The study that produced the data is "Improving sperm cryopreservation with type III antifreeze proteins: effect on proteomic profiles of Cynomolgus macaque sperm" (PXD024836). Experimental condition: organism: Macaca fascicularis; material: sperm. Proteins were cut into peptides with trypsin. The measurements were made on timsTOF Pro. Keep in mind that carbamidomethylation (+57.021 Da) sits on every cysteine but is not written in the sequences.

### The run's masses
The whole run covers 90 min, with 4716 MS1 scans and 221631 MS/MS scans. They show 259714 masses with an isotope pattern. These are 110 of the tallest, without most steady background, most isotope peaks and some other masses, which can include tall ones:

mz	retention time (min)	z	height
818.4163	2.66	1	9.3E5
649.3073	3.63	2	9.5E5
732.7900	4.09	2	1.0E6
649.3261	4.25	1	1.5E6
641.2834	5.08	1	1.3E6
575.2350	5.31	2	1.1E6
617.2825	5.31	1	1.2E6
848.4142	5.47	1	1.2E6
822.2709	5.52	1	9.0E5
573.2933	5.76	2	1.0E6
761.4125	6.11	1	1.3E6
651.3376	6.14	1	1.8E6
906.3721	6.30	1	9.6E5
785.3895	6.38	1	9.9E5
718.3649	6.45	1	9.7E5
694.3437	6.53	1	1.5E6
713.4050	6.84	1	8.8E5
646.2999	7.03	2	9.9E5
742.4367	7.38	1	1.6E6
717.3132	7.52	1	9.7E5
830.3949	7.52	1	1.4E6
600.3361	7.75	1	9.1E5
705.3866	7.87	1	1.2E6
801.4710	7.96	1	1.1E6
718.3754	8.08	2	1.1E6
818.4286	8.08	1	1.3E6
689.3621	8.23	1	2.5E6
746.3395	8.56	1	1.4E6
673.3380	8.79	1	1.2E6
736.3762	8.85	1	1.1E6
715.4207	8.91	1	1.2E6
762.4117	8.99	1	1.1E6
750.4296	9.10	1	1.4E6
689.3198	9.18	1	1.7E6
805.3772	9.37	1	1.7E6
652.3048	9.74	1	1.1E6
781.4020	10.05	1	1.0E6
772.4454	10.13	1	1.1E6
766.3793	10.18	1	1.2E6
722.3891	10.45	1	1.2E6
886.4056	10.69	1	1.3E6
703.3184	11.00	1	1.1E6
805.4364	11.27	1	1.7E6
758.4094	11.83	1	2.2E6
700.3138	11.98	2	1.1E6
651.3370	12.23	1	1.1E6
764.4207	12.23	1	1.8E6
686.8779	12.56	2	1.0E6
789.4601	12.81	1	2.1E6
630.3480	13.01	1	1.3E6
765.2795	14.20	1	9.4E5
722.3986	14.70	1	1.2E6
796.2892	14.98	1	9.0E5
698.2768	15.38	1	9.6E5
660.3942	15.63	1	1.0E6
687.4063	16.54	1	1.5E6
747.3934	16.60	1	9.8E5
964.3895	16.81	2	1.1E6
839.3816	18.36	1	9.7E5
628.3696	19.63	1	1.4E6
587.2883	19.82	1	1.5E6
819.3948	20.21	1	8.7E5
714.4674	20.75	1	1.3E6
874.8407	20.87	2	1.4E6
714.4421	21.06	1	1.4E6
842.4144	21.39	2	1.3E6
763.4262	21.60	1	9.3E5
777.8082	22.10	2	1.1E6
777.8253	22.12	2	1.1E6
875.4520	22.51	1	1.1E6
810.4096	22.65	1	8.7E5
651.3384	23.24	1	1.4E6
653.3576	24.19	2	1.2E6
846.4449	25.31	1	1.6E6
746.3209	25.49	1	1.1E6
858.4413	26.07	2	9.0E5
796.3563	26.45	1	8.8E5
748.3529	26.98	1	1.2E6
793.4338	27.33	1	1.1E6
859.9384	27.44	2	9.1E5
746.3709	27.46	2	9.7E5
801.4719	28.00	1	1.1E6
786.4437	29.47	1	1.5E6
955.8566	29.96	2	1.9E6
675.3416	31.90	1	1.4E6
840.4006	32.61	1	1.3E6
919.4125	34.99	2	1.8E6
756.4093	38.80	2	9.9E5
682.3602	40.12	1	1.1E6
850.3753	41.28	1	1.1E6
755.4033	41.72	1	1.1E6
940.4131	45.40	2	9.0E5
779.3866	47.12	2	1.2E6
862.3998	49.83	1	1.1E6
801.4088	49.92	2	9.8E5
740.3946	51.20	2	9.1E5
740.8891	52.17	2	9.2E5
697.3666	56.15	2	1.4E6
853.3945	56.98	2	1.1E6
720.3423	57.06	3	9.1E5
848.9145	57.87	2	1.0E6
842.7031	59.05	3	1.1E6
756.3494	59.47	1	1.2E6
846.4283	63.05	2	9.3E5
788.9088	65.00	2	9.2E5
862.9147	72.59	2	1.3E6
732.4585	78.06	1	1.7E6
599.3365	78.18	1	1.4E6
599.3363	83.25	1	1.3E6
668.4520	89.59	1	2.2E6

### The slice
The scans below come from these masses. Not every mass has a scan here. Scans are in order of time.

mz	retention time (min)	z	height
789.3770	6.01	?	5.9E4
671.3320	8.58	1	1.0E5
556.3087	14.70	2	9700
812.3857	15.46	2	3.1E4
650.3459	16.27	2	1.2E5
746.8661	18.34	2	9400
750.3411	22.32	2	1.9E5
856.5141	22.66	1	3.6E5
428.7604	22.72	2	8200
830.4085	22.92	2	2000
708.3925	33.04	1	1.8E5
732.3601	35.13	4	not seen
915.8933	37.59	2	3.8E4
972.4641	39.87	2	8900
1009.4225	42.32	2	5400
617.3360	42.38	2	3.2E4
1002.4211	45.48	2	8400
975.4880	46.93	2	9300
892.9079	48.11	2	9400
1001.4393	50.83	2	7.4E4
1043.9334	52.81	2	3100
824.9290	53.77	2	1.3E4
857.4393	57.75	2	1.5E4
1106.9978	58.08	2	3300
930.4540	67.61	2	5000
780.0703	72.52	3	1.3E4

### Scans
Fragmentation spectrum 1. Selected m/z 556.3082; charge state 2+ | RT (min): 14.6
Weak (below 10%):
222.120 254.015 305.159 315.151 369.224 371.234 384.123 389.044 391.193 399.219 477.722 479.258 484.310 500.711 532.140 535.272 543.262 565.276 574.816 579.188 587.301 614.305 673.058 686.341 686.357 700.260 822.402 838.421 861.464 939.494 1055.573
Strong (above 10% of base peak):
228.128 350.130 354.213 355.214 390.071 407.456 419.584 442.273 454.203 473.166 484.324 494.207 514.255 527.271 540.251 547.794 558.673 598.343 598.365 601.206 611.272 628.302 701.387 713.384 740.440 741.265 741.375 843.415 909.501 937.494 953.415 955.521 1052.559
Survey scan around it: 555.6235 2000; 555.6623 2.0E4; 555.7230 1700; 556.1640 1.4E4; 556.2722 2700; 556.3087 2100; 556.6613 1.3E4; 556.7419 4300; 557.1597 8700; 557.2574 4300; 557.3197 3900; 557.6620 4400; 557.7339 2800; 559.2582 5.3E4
What each peak is:
y3 +PVR	371.23
y4 +L	484.32
y5 +N	598.37
y6 +D	713.38
y8 +LE	955.52
b4	514.26
b5 +N	628.30
b6 +L	741.38
b7 +P	838.42
b8 +V	937.49
y3-NH3	354.21
b5-NH3	611.27
a8	909.50
parent-NH3^2+	547.79
Candidate peptides: {"RLEDNLPVR": "99%"}

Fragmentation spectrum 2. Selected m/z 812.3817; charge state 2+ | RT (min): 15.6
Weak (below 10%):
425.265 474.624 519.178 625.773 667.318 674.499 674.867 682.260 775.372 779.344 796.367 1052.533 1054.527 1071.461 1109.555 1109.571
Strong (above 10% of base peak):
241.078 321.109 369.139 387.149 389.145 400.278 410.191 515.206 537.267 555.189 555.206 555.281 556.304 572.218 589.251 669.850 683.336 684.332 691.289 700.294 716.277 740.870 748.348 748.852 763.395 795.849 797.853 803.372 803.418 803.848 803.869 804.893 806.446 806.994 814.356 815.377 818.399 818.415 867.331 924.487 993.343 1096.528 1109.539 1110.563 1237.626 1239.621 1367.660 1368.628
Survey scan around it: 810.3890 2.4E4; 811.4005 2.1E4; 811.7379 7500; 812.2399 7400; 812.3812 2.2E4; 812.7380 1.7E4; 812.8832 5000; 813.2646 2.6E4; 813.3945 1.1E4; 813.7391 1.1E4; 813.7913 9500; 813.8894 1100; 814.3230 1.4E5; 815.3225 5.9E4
What each peak is:
y3 +LHR	425.27
y5 +EE	683.34
y7 +LQ	924.49
y8 +Q	1052.53
y9 +G	1109.57
y9^2+	555.28
y10 +Q	1237.63
y12^2+ +EE	748.35
b3 +QEE	387.15
b4 +Q	515.21
b6 +GQ	700.29
b2-NH3	241.08
b3-H2O	369.14
b5-NH3	555.21
parent-H2O^2+	803.37
parent-NH3^2+	803.87
y12^2+ isotope	748.85
Candidate peptides: {"QEEQGQLQEELHR": "99%"}

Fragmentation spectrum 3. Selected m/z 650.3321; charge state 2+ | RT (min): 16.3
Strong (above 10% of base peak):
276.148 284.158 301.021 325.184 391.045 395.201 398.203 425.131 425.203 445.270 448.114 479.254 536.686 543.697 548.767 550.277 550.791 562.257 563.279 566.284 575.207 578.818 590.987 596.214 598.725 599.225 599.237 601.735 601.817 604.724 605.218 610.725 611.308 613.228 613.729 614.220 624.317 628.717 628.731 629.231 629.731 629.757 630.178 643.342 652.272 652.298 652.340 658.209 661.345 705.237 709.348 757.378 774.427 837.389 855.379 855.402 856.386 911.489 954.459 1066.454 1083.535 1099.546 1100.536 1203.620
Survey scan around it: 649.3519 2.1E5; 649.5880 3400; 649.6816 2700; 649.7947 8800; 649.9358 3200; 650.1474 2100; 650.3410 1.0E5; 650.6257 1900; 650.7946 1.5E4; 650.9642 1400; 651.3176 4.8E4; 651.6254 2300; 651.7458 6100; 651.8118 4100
What each peak is:
y4	445.27
y6 +SE	661.35
y7 +I	774.43
y8 +H	911.49
y10 +GM	1099.55
y10^2+	550.28
b8	855.40
b9 +V	954.46
y6-H2O	643.34
b8-H2O	837.39
Candidate peptides: {"SLGMHISEVQAK": "99%"}

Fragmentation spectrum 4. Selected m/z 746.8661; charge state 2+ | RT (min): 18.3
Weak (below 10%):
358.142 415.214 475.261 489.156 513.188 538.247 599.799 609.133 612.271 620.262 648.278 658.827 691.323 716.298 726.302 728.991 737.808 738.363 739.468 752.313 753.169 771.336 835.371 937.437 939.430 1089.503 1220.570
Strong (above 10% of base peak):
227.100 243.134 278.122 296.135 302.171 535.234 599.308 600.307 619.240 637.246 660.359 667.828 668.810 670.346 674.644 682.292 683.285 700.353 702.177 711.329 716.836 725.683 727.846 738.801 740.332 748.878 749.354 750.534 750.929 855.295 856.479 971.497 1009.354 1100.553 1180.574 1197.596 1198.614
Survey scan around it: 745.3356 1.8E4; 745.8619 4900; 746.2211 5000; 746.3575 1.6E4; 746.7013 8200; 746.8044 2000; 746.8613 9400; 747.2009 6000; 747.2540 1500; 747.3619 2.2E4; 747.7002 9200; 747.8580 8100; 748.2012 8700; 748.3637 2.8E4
What each peak is:
y6	660.36
y8 +PV	856.48
y9 +D	971.50
y10 +E	1100.55
y11 +P	1197.60
y11^2+	599.31
y12^2+ +H	667.83
b3 +ASH	296.14
b6 +PED	637.25
y11-NH3	1180.57
y12-H2O^2+	658.83
b3-H2O	278.12
b6-H2O	619.24
b7-H2O	716.30
parent-NH3^2+	738.36
PE internal	227.10
SVVE internal	415.21
PEDPV internal	538.25
Candidate peptides: {"ASHPEDPVSVVEAR": "90%"}

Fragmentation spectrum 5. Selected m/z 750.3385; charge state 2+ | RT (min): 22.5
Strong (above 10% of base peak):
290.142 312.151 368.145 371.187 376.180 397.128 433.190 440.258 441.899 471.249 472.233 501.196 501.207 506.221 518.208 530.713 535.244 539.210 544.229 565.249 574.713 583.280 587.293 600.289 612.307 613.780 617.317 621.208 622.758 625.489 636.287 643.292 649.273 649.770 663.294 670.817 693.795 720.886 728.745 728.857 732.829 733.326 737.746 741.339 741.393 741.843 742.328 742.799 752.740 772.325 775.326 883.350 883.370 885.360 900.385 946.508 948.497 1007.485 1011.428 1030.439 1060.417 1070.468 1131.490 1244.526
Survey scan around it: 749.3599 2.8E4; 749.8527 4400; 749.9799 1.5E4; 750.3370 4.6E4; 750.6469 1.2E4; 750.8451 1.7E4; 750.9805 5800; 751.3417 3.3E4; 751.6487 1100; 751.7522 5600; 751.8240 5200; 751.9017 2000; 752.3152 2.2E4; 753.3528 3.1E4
What each peak is:
y4	440.26
y6 +GD	612.31
y7 +C	772.33
y8 +Q	900.39
y10^2+ +TQ	565.25
y11 +D	1244.53
y11^2+	622.76
y13^2+ +AA	693.80
b4	371.19
b5 +T	472.23
b6 +Q	600.29
b10	1060.42
y8-NH3	883.37
y9-NH3	1011.43
y12-H2O^2+	649.27
y12-NH3^2+	649.77
parent-H2O^2+	741.34
Candidate peptides: {"LAADTQQCGDGVHK": "99%"}

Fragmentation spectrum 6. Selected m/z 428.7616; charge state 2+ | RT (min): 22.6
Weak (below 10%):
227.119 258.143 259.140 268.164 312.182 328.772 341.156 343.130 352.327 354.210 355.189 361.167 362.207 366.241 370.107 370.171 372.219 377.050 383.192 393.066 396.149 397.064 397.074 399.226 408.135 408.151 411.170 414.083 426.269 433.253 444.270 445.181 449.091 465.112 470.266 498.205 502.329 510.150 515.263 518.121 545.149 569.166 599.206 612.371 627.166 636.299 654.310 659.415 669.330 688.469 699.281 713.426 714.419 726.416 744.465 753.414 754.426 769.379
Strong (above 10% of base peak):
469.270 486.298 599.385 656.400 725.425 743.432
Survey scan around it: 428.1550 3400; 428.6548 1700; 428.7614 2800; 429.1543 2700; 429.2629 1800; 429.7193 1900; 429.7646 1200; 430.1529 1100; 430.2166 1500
What each peak is:
y4	486.30
y5 +L	599.39
y6 +G	656.40
y7 +S	743.43
y7^2+	372.22
b3 +ISG	258.14
y2-NH3	259.14
y4-NH3	469.27
y7-H2O	725.43
GLP internal	268.16
Candidate peptides: {"ISGLPITR": "99%"}

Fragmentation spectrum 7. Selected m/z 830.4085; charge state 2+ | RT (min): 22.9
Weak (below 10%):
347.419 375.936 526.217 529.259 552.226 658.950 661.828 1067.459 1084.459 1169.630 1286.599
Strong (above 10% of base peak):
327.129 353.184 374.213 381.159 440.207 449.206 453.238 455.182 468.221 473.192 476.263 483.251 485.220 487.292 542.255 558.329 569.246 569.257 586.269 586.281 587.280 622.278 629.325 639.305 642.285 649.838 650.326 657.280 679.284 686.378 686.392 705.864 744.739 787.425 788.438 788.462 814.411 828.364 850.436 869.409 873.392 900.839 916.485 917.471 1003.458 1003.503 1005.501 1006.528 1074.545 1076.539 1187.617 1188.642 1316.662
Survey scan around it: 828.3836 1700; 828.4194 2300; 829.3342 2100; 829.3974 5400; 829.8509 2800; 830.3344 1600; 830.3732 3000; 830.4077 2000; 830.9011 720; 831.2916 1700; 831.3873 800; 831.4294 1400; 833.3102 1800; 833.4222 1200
What each peak is:
y3 +AQR	374.21
y4 +L	487.29
y5 +A	558.33
y6 +Q	686.39
y7 +T	787.43
y8 +E	916.49
y9 +S	1003.50
y10 +A	1074.55
y11 +L	1187.62
b4	473.19
b5 +L	586.28
b8 +ASE	873.39
b12	1286.60
y10-NH3^2+	529.26
y11-H2O	1169.63
y12-NH3^2+	649.84
b3-H2O	327.13
b4-H2O	455.18
b5-NH3	569.26
b6-H2O	639.31
b10-H2O	1084.46
Candidate peptides: {"ESQQLASETQALAQR": "99%"}

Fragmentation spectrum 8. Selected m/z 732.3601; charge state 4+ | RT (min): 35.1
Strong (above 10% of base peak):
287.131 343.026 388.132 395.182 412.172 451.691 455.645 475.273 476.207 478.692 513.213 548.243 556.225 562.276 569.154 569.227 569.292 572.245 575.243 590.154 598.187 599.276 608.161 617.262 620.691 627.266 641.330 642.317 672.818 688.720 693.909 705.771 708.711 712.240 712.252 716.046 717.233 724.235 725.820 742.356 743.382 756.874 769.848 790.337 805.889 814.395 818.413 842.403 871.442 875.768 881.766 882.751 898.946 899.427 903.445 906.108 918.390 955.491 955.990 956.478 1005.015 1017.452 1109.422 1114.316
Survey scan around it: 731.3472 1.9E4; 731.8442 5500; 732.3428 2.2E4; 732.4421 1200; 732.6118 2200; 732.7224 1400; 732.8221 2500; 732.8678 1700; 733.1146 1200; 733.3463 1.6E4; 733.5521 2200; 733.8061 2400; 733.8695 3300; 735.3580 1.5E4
What each peak is:
y5	641.33
y10^2+	642.32
y12^2+ +TQ	756.87
y14^2+ +GN	842.40
y15^2+ +L	898.95
y16^2+ +L	955.49
y17^2+ +V	1005.02
b3 +SQA	287.13
b6 +PEN	627.27
b7 +Y	790.34
b8 +Q	918.39
b9 +V	1017.45
a6	599.28
y16^2+ isotope	955.99
Candidate peptides: {"SQAPENYQVLLGNTQLYHQTQHTQK": "90%"}

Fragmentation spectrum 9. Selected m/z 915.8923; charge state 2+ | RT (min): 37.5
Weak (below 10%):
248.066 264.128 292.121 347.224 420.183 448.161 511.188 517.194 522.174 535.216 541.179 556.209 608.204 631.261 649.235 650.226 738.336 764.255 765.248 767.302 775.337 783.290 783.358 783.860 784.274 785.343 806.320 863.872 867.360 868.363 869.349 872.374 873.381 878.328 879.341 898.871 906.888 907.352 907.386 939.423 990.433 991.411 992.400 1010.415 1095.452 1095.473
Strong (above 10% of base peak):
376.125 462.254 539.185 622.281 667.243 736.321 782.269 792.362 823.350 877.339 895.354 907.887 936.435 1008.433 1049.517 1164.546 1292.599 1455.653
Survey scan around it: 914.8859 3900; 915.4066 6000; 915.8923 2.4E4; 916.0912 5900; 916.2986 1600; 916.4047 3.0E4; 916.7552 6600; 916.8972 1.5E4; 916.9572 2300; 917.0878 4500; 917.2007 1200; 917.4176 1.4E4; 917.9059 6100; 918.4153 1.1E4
What each peak is:
y3 +SLK	347.22
y4 +D	462.25
y5 +C	622.28
y6 +N	736.32
y7 +S	823.35
y8 +L	936.44
y9 +L	1049.52
y10 +D	1164.55
y11 +Q	1292.60
y12 +Y	1455.65
y13^2+ +Q	792.36
y14^2+ +C	872.37
b2 +SC	248.07
b3 +Q	376.13
b4 +Y	539.19
b5 +Q	667.24
b6 +D	782.27
b7 +L	895.35
b8 +L	1008.43
b9 +S	1095.47
y7-NH3	806.32
y13-H2O^2+	783.36
y14-NH3^2+	863.87
b5-H2O	649.24
b6-H2O	764.26
b6-NH3	765.25
b7-H2O	877.34
b7-NH3	878.33
b8-H2O	990.43
b8-NH3	991.41
a4	511.19
a7	867.36
parent-H2O^2+	906.89
parent-NH3^2+	907.39
QYQ internal	420.18
y13-H2O^2+ isotope	783.86
Candidate peptides: {"SCQYQDLLSNCDSLK": "99%"}

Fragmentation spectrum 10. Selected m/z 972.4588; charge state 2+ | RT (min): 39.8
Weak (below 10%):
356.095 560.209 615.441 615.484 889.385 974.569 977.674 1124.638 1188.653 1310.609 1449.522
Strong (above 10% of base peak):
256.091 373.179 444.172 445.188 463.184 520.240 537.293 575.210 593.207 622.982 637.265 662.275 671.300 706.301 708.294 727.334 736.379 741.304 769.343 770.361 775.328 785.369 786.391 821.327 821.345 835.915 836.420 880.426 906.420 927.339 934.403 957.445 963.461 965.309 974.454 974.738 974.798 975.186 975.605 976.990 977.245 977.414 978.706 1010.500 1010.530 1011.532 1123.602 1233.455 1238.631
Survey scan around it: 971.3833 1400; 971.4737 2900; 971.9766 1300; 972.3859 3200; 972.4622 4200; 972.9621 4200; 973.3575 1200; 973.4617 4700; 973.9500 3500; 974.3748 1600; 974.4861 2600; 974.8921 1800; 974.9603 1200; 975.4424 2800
What each peak is:
y4	520.24
y7 +PPA	785.37
y9 +PK	1010.53
y10 +L	1123.60
y11 +D	1238.63
y15^2+	835.92
b6	593.21
b7 +L	706.30
b8 +D	821.33
b9 +L	934.40
y3-H2O	373.18
y6-NH3	671.30
y17-NH3^2+	906.42
b3-H2O	256.09
b5-H2O	444.17
b6-H2O	575.21
parent-H2O^2+	963.46
y15^2+ isotope	836.42
Candidate peptides: {"DASSTMLDLPKPPAEDTR": "90%"}

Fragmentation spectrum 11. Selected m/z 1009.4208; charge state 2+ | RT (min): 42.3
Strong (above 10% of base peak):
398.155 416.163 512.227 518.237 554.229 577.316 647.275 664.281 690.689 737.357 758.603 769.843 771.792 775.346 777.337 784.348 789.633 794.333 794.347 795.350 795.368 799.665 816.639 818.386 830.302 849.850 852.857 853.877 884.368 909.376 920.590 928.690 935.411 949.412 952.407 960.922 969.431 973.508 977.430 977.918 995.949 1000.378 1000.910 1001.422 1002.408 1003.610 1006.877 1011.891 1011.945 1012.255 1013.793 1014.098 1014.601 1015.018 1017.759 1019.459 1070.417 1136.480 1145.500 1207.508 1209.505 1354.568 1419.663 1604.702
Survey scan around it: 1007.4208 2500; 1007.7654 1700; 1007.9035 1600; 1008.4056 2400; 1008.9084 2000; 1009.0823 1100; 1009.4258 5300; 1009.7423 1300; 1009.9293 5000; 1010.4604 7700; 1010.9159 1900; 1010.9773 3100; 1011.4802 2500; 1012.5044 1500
What each peak is:
y5	577.32
y6 +C	737.36
y7 +M(+15.99)	884.37
y10 +HAD	1207.51
y11 +F	1354.57
y16^2+	952.41
b6	664.28
b9 +FHA	1019.46
b13^2+	771.79
y8-CH4SO	935.41
b6-NH3	647.28
b7-NH3	794.33
b9-NH3	1002.41
parent-CH4SO^2+	977.43
parent-NH3^2+	1000.91
Candidate peptides: {"NAETFTFHADM(+15.99)CTLSEK": "98%"}

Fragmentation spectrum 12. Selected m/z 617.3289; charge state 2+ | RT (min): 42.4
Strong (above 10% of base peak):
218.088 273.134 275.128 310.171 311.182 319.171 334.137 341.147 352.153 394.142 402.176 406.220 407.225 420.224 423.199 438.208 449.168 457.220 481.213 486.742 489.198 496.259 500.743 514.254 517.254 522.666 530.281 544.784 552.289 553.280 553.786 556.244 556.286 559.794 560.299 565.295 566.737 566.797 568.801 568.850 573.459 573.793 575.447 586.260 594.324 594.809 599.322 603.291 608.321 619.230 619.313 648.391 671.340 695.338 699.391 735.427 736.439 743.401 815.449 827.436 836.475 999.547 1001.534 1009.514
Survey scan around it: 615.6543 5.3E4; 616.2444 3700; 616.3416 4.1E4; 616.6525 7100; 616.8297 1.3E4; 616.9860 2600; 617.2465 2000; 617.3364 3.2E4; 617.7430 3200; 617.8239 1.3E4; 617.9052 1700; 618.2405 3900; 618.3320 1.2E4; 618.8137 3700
What each peak is:
y2 +YK	310.17
y3 +P	407.23
y5 +LK	648.39
y6 +S	735.43
y7 +T	836.48
y8 +Y	999.55
y9^2+ +H	568.80
b5	586.26
b7 +LK	827.44
y9-H2O^2+	559.79
y9-NH3^2+	560.30
b4-H2O	481.21
parent-H2O^2+	608.32
Candidate peptides: {"PHYTSLKPYK": "99%"}

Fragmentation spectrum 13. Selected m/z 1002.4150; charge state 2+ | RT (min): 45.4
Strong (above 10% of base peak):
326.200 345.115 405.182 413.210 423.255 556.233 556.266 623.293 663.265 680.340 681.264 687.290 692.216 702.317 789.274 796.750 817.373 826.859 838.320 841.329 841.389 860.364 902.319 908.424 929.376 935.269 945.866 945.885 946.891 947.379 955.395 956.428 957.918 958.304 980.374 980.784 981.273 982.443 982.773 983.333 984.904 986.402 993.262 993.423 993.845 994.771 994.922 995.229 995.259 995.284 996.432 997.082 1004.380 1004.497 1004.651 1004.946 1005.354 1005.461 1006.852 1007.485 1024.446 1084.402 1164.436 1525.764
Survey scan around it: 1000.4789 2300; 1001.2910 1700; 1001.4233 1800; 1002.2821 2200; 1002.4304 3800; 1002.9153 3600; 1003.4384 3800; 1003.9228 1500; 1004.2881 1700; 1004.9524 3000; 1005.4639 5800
What each peak is:
y3 +YLK	423.26
y15^2+	945.89
parent-H2O^2+	993.42
Candidate peptides: {"LPNSCNTDFDCQEYLK": "45%", "none of these": "55%"}

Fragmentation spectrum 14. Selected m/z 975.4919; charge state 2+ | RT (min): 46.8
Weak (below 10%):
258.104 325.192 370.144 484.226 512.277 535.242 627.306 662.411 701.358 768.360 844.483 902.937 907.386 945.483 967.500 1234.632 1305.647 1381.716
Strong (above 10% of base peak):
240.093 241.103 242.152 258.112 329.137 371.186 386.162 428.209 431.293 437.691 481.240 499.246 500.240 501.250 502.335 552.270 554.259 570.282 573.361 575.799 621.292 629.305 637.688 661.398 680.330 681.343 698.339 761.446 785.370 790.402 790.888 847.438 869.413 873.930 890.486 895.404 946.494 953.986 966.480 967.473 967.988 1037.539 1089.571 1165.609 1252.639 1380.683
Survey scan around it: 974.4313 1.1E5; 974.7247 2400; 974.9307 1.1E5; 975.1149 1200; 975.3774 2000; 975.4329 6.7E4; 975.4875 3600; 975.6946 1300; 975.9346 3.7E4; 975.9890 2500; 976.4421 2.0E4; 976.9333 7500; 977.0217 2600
What each peak is:
y3 +K(+43.01)LK	431.29
y4 +A	502.34
y5 +A	573.36
y7 +TS	761.45
y8 +E	890.49
y10 +QF	1165.61
y11 +S	1252.64
y15^2+	790.40
b3 +ADA	258.10
b4 +L	371.19
b5 +Q	499.25
b6 +A	570.28
b7 +G	627.31
b8 +A	698.34
b9 +S	785.37
y11-H2O	1234.63
b3-H2O	240.09
b5-H2O	481.24
b6-H2O	552.27
b8-H2O	680.33
parent-H2O^2+	966.48
DALQ internal	428.21
Candidate peptides: {"ADALQAGASQFETSAAK(+43.01)LK": "80%", "ADALQAGASQFETSAAKLK(+43.01)": "10%"}
The site of the modification is ambiguous.

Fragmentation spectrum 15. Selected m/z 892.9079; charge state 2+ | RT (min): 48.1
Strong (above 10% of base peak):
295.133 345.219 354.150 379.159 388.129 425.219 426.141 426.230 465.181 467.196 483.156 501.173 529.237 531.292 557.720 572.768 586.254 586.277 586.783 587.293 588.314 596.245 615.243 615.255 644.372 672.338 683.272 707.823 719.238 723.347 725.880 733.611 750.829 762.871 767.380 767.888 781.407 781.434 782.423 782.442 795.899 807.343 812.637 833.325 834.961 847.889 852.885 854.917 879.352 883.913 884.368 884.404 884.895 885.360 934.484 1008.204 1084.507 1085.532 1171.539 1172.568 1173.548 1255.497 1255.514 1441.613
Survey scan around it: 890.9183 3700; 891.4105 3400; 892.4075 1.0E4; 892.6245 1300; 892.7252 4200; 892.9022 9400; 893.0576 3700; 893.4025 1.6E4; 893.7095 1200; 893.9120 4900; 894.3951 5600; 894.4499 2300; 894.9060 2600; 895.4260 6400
What each peak is: no ion series assigned
Candidate peptides: unidentified

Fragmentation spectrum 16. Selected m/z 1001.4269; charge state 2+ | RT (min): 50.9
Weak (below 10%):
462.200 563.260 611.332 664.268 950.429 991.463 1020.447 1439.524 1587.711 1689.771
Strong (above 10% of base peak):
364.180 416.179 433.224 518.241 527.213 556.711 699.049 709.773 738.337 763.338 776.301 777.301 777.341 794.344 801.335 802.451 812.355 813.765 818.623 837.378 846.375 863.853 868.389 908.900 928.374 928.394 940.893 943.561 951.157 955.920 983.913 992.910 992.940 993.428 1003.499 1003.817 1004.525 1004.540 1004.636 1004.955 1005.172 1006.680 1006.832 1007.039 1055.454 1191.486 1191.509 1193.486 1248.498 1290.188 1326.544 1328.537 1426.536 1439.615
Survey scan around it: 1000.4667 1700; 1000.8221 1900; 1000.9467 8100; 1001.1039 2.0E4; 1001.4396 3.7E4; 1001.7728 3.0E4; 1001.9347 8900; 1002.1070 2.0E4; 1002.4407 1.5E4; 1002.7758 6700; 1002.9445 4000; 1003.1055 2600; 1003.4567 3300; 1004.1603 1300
What each peak is:
y7	868.39
y10 +HAD	1191.51
y12 +TF	1439.62
y15^2+ +ETF	908.90
b4	416.18
b15^2+	863.85
b16^2+ +E	928.39
b7-NH3	794.34
b11-NH3	1248.50
parent-NH3^2+	992.91
CTLS internal	462.20
Candidate peptides: {"NAETFTFHADMCTLSEK": "75%", "none of these": "25%"}

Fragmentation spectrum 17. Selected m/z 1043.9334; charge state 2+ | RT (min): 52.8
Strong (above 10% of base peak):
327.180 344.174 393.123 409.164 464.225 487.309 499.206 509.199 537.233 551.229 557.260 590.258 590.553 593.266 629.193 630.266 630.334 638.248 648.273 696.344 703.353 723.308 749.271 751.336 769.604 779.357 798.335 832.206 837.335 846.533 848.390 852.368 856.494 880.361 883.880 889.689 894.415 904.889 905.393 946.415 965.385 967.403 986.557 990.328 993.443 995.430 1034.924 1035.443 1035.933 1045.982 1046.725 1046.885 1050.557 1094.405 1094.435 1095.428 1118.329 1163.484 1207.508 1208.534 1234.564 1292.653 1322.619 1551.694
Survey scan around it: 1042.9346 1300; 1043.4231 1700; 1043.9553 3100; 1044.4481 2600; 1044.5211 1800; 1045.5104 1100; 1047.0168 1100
What each peak is:
y4	464.23
y5 +E	593.27
y7 +DE	837.34
y8 +Q	965.39
y9 +E	1094.44
y10 +L	1207.51
y15^2+	904.89
b5	638.25
b7 +EL	880.36
b8 +L	993.44
b6-H2O	749.27
a7	852.37
parent-H2O^2+	1034.92
parent-NH3^2+	1035.44
y15^2+ isotope	905.39
Candidate peptides: {"FMEETELLEQDEESAMR": "99%"}

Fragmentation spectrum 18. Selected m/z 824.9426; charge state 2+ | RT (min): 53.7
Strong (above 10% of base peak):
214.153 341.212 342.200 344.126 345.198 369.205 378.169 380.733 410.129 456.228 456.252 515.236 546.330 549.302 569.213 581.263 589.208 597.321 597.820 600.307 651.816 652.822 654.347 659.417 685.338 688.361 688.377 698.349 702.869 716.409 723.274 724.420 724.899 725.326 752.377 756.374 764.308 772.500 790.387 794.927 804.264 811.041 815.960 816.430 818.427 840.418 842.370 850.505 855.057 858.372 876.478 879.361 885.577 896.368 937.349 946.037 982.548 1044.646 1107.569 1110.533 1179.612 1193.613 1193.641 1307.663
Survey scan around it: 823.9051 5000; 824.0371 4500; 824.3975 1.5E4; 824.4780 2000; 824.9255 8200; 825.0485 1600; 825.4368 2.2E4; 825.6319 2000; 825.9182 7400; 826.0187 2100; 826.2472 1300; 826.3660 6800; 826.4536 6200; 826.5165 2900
What each peak is:
y4	515.24
y6 +GI	685.34
y7 +A	756.37
y9 +LL	982.55
y11 +PN	1193.64
y11^2+	597.32
y12 +N	1307.66
y12^2+	654.35
b3 +DLL	342.20
b4 +N	456.25
b8-NH3	876.48
parent-NH3^2+	816.43
y11^2+ isotope	597.82
Candidate peptides: {"DLLNPNLLAGIHCAK": "55%", "none of these": "45%"}

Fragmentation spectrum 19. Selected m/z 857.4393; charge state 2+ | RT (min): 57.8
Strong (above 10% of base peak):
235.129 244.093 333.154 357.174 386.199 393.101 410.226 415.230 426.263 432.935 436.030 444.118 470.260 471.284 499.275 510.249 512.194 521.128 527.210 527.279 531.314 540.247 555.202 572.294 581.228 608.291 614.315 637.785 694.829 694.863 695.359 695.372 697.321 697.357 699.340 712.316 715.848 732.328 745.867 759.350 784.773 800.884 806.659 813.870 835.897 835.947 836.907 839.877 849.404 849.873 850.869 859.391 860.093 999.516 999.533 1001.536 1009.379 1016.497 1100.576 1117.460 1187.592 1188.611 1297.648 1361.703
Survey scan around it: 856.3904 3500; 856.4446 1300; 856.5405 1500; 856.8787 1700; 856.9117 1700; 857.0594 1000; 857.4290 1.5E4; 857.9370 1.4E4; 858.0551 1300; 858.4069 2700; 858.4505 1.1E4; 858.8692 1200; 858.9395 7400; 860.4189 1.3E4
What each peak is:
y5	531.31
y9	999.53
y10 +T	1100.58
y11 +S	1187.59
b2 +NE	244.09
b3 +L	357.17
b5 +GI	527.28
b6 +S	614.32
b5-NH3	510.25
b7-H2O	697.36
Candidate peptides: {"NELGISTPEELGLDKV": "90%"}

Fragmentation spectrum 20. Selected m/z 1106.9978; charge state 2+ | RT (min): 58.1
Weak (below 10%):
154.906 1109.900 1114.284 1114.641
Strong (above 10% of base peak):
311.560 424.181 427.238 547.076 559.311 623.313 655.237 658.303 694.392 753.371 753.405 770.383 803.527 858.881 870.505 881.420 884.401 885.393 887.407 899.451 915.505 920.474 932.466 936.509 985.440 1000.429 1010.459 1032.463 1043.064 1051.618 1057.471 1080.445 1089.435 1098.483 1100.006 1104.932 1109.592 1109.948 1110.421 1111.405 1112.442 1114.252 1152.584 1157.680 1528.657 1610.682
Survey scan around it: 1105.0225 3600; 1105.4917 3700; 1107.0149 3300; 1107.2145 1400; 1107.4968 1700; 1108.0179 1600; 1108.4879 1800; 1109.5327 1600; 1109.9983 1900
What each peak is:
y5	623.31
y6 +F	770.38
y7 +D	885.39
y8 +D	1000.43
y18^2+	1057.47
b7	658.30
b9 +LQ	899.45
b8-H2O	753.37
b9-H2O	881.42
b10-NH3	1010.46
parent-NH3^2+	1098.48
Candidate peptides: {"VPDGSTTLQQWDDFSQFNK": "90%"}

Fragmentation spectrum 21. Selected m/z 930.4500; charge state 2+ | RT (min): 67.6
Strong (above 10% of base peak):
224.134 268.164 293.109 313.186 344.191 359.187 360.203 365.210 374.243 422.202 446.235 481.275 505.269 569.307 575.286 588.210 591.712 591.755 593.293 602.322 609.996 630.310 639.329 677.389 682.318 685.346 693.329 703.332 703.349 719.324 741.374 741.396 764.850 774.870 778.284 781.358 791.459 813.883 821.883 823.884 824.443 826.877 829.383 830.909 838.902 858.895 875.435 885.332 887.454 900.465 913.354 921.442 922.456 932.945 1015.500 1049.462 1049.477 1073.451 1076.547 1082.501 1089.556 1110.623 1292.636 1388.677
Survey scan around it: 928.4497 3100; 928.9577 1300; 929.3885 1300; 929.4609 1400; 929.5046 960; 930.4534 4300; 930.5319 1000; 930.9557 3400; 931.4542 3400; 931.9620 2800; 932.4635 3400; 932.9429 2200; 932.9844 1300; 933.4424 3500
What each peak is:
y3 +DPK	359.19
y7	900.47
y8 +D	1015.50
y13^2+	830.91
b3 +QAL	313.19
parent-H2O^2+	921.44
Candidate peptides: {"QALQEQFDEWILDPK": "90%"}

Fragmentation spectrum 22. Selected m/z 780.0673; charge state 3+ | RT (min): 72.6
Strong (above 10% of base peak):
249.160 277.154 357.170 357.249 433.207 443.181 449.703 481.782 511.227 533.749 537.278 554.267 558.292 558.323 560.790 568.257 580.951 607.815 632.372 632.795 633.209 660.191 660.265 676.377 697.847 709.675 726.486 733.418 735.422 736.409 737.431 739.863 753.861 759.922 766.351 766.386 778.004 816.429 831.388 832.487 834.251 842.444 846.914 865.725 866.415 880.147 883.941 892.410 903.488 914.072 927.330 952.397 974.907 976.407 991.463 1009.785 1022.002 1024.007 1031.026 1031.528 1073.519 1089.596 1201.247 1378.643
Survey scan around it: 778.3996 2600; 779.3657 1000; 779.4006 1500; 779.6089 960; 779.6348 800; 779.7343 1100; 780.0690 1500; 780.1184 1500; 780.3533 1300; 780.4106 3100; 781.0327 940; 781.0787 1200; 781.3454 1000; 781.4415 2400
What each peak is:
y6	632.37
y7 +T	733.42
y8 +V	832.49
y10 +EQ	1089.60
y18^2+	1031.03
b2 +YL	277.15
y5-NH3	558.32
a2	249.16
EQV internal	357.17
y18^2+ isotope	1031.53
Candidate peptides: {"YLEEERPFAIEQVTGMLLAK picked at isotope +1": "45%", "none of these": "55%"}

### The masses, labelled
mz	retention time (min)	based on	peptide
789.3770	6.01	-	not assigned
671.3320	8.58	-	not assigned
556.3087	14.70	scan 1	RLEDNLPVR
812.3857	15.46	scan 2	QEEQGQLQEELHR
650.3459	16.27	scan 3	SLGMHISEVQAK
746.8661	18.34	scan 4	ASHPEDPVSVVEAR
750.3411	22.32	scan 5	LAADTQQCGDGVHK
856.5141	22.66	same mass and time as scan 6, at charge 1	ISGLPITR
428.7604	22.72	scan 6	ISGLPITR
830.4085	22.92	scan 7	ESQQLASETQALAQR
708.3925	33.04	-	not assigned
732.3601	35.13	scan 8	SQAPENYQVLLGNTQLYHQTQHTQK
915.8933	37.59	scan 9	SCQYQDLLSNCDSLK
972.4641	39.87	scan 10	DASSTMLDLPKPPAEDTR
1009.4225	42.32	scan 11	NAETFTFHADM(+15.99)CTLSEK
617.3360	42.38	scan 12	PHYTSLKPYK
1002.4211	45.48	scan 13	LPNSCNTDFDCQEYLK (only a guess)
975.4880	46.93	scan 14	ADALQAGASQFETSAAK(+43.01)LK (site uncertain)
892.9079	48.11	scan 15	not assigned
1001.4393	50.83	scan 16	NAETFTFHADMCTLSEK (uncertain)
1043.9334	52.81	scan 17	FMEETELLEQDEESAMR
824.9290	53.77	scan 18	DLLNPNLLAGIHCAK (uncertain)
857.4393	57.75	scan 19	NELGISTPEELGLDKV
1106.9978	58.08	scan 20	VPDGSTTLQQWDDFSQFNK
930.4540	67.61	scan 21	QALQEQFDEWILDPK
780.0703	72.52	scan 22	YLEEERPFAIEQVTGMLLAK picked at isotope +1 (only a guess)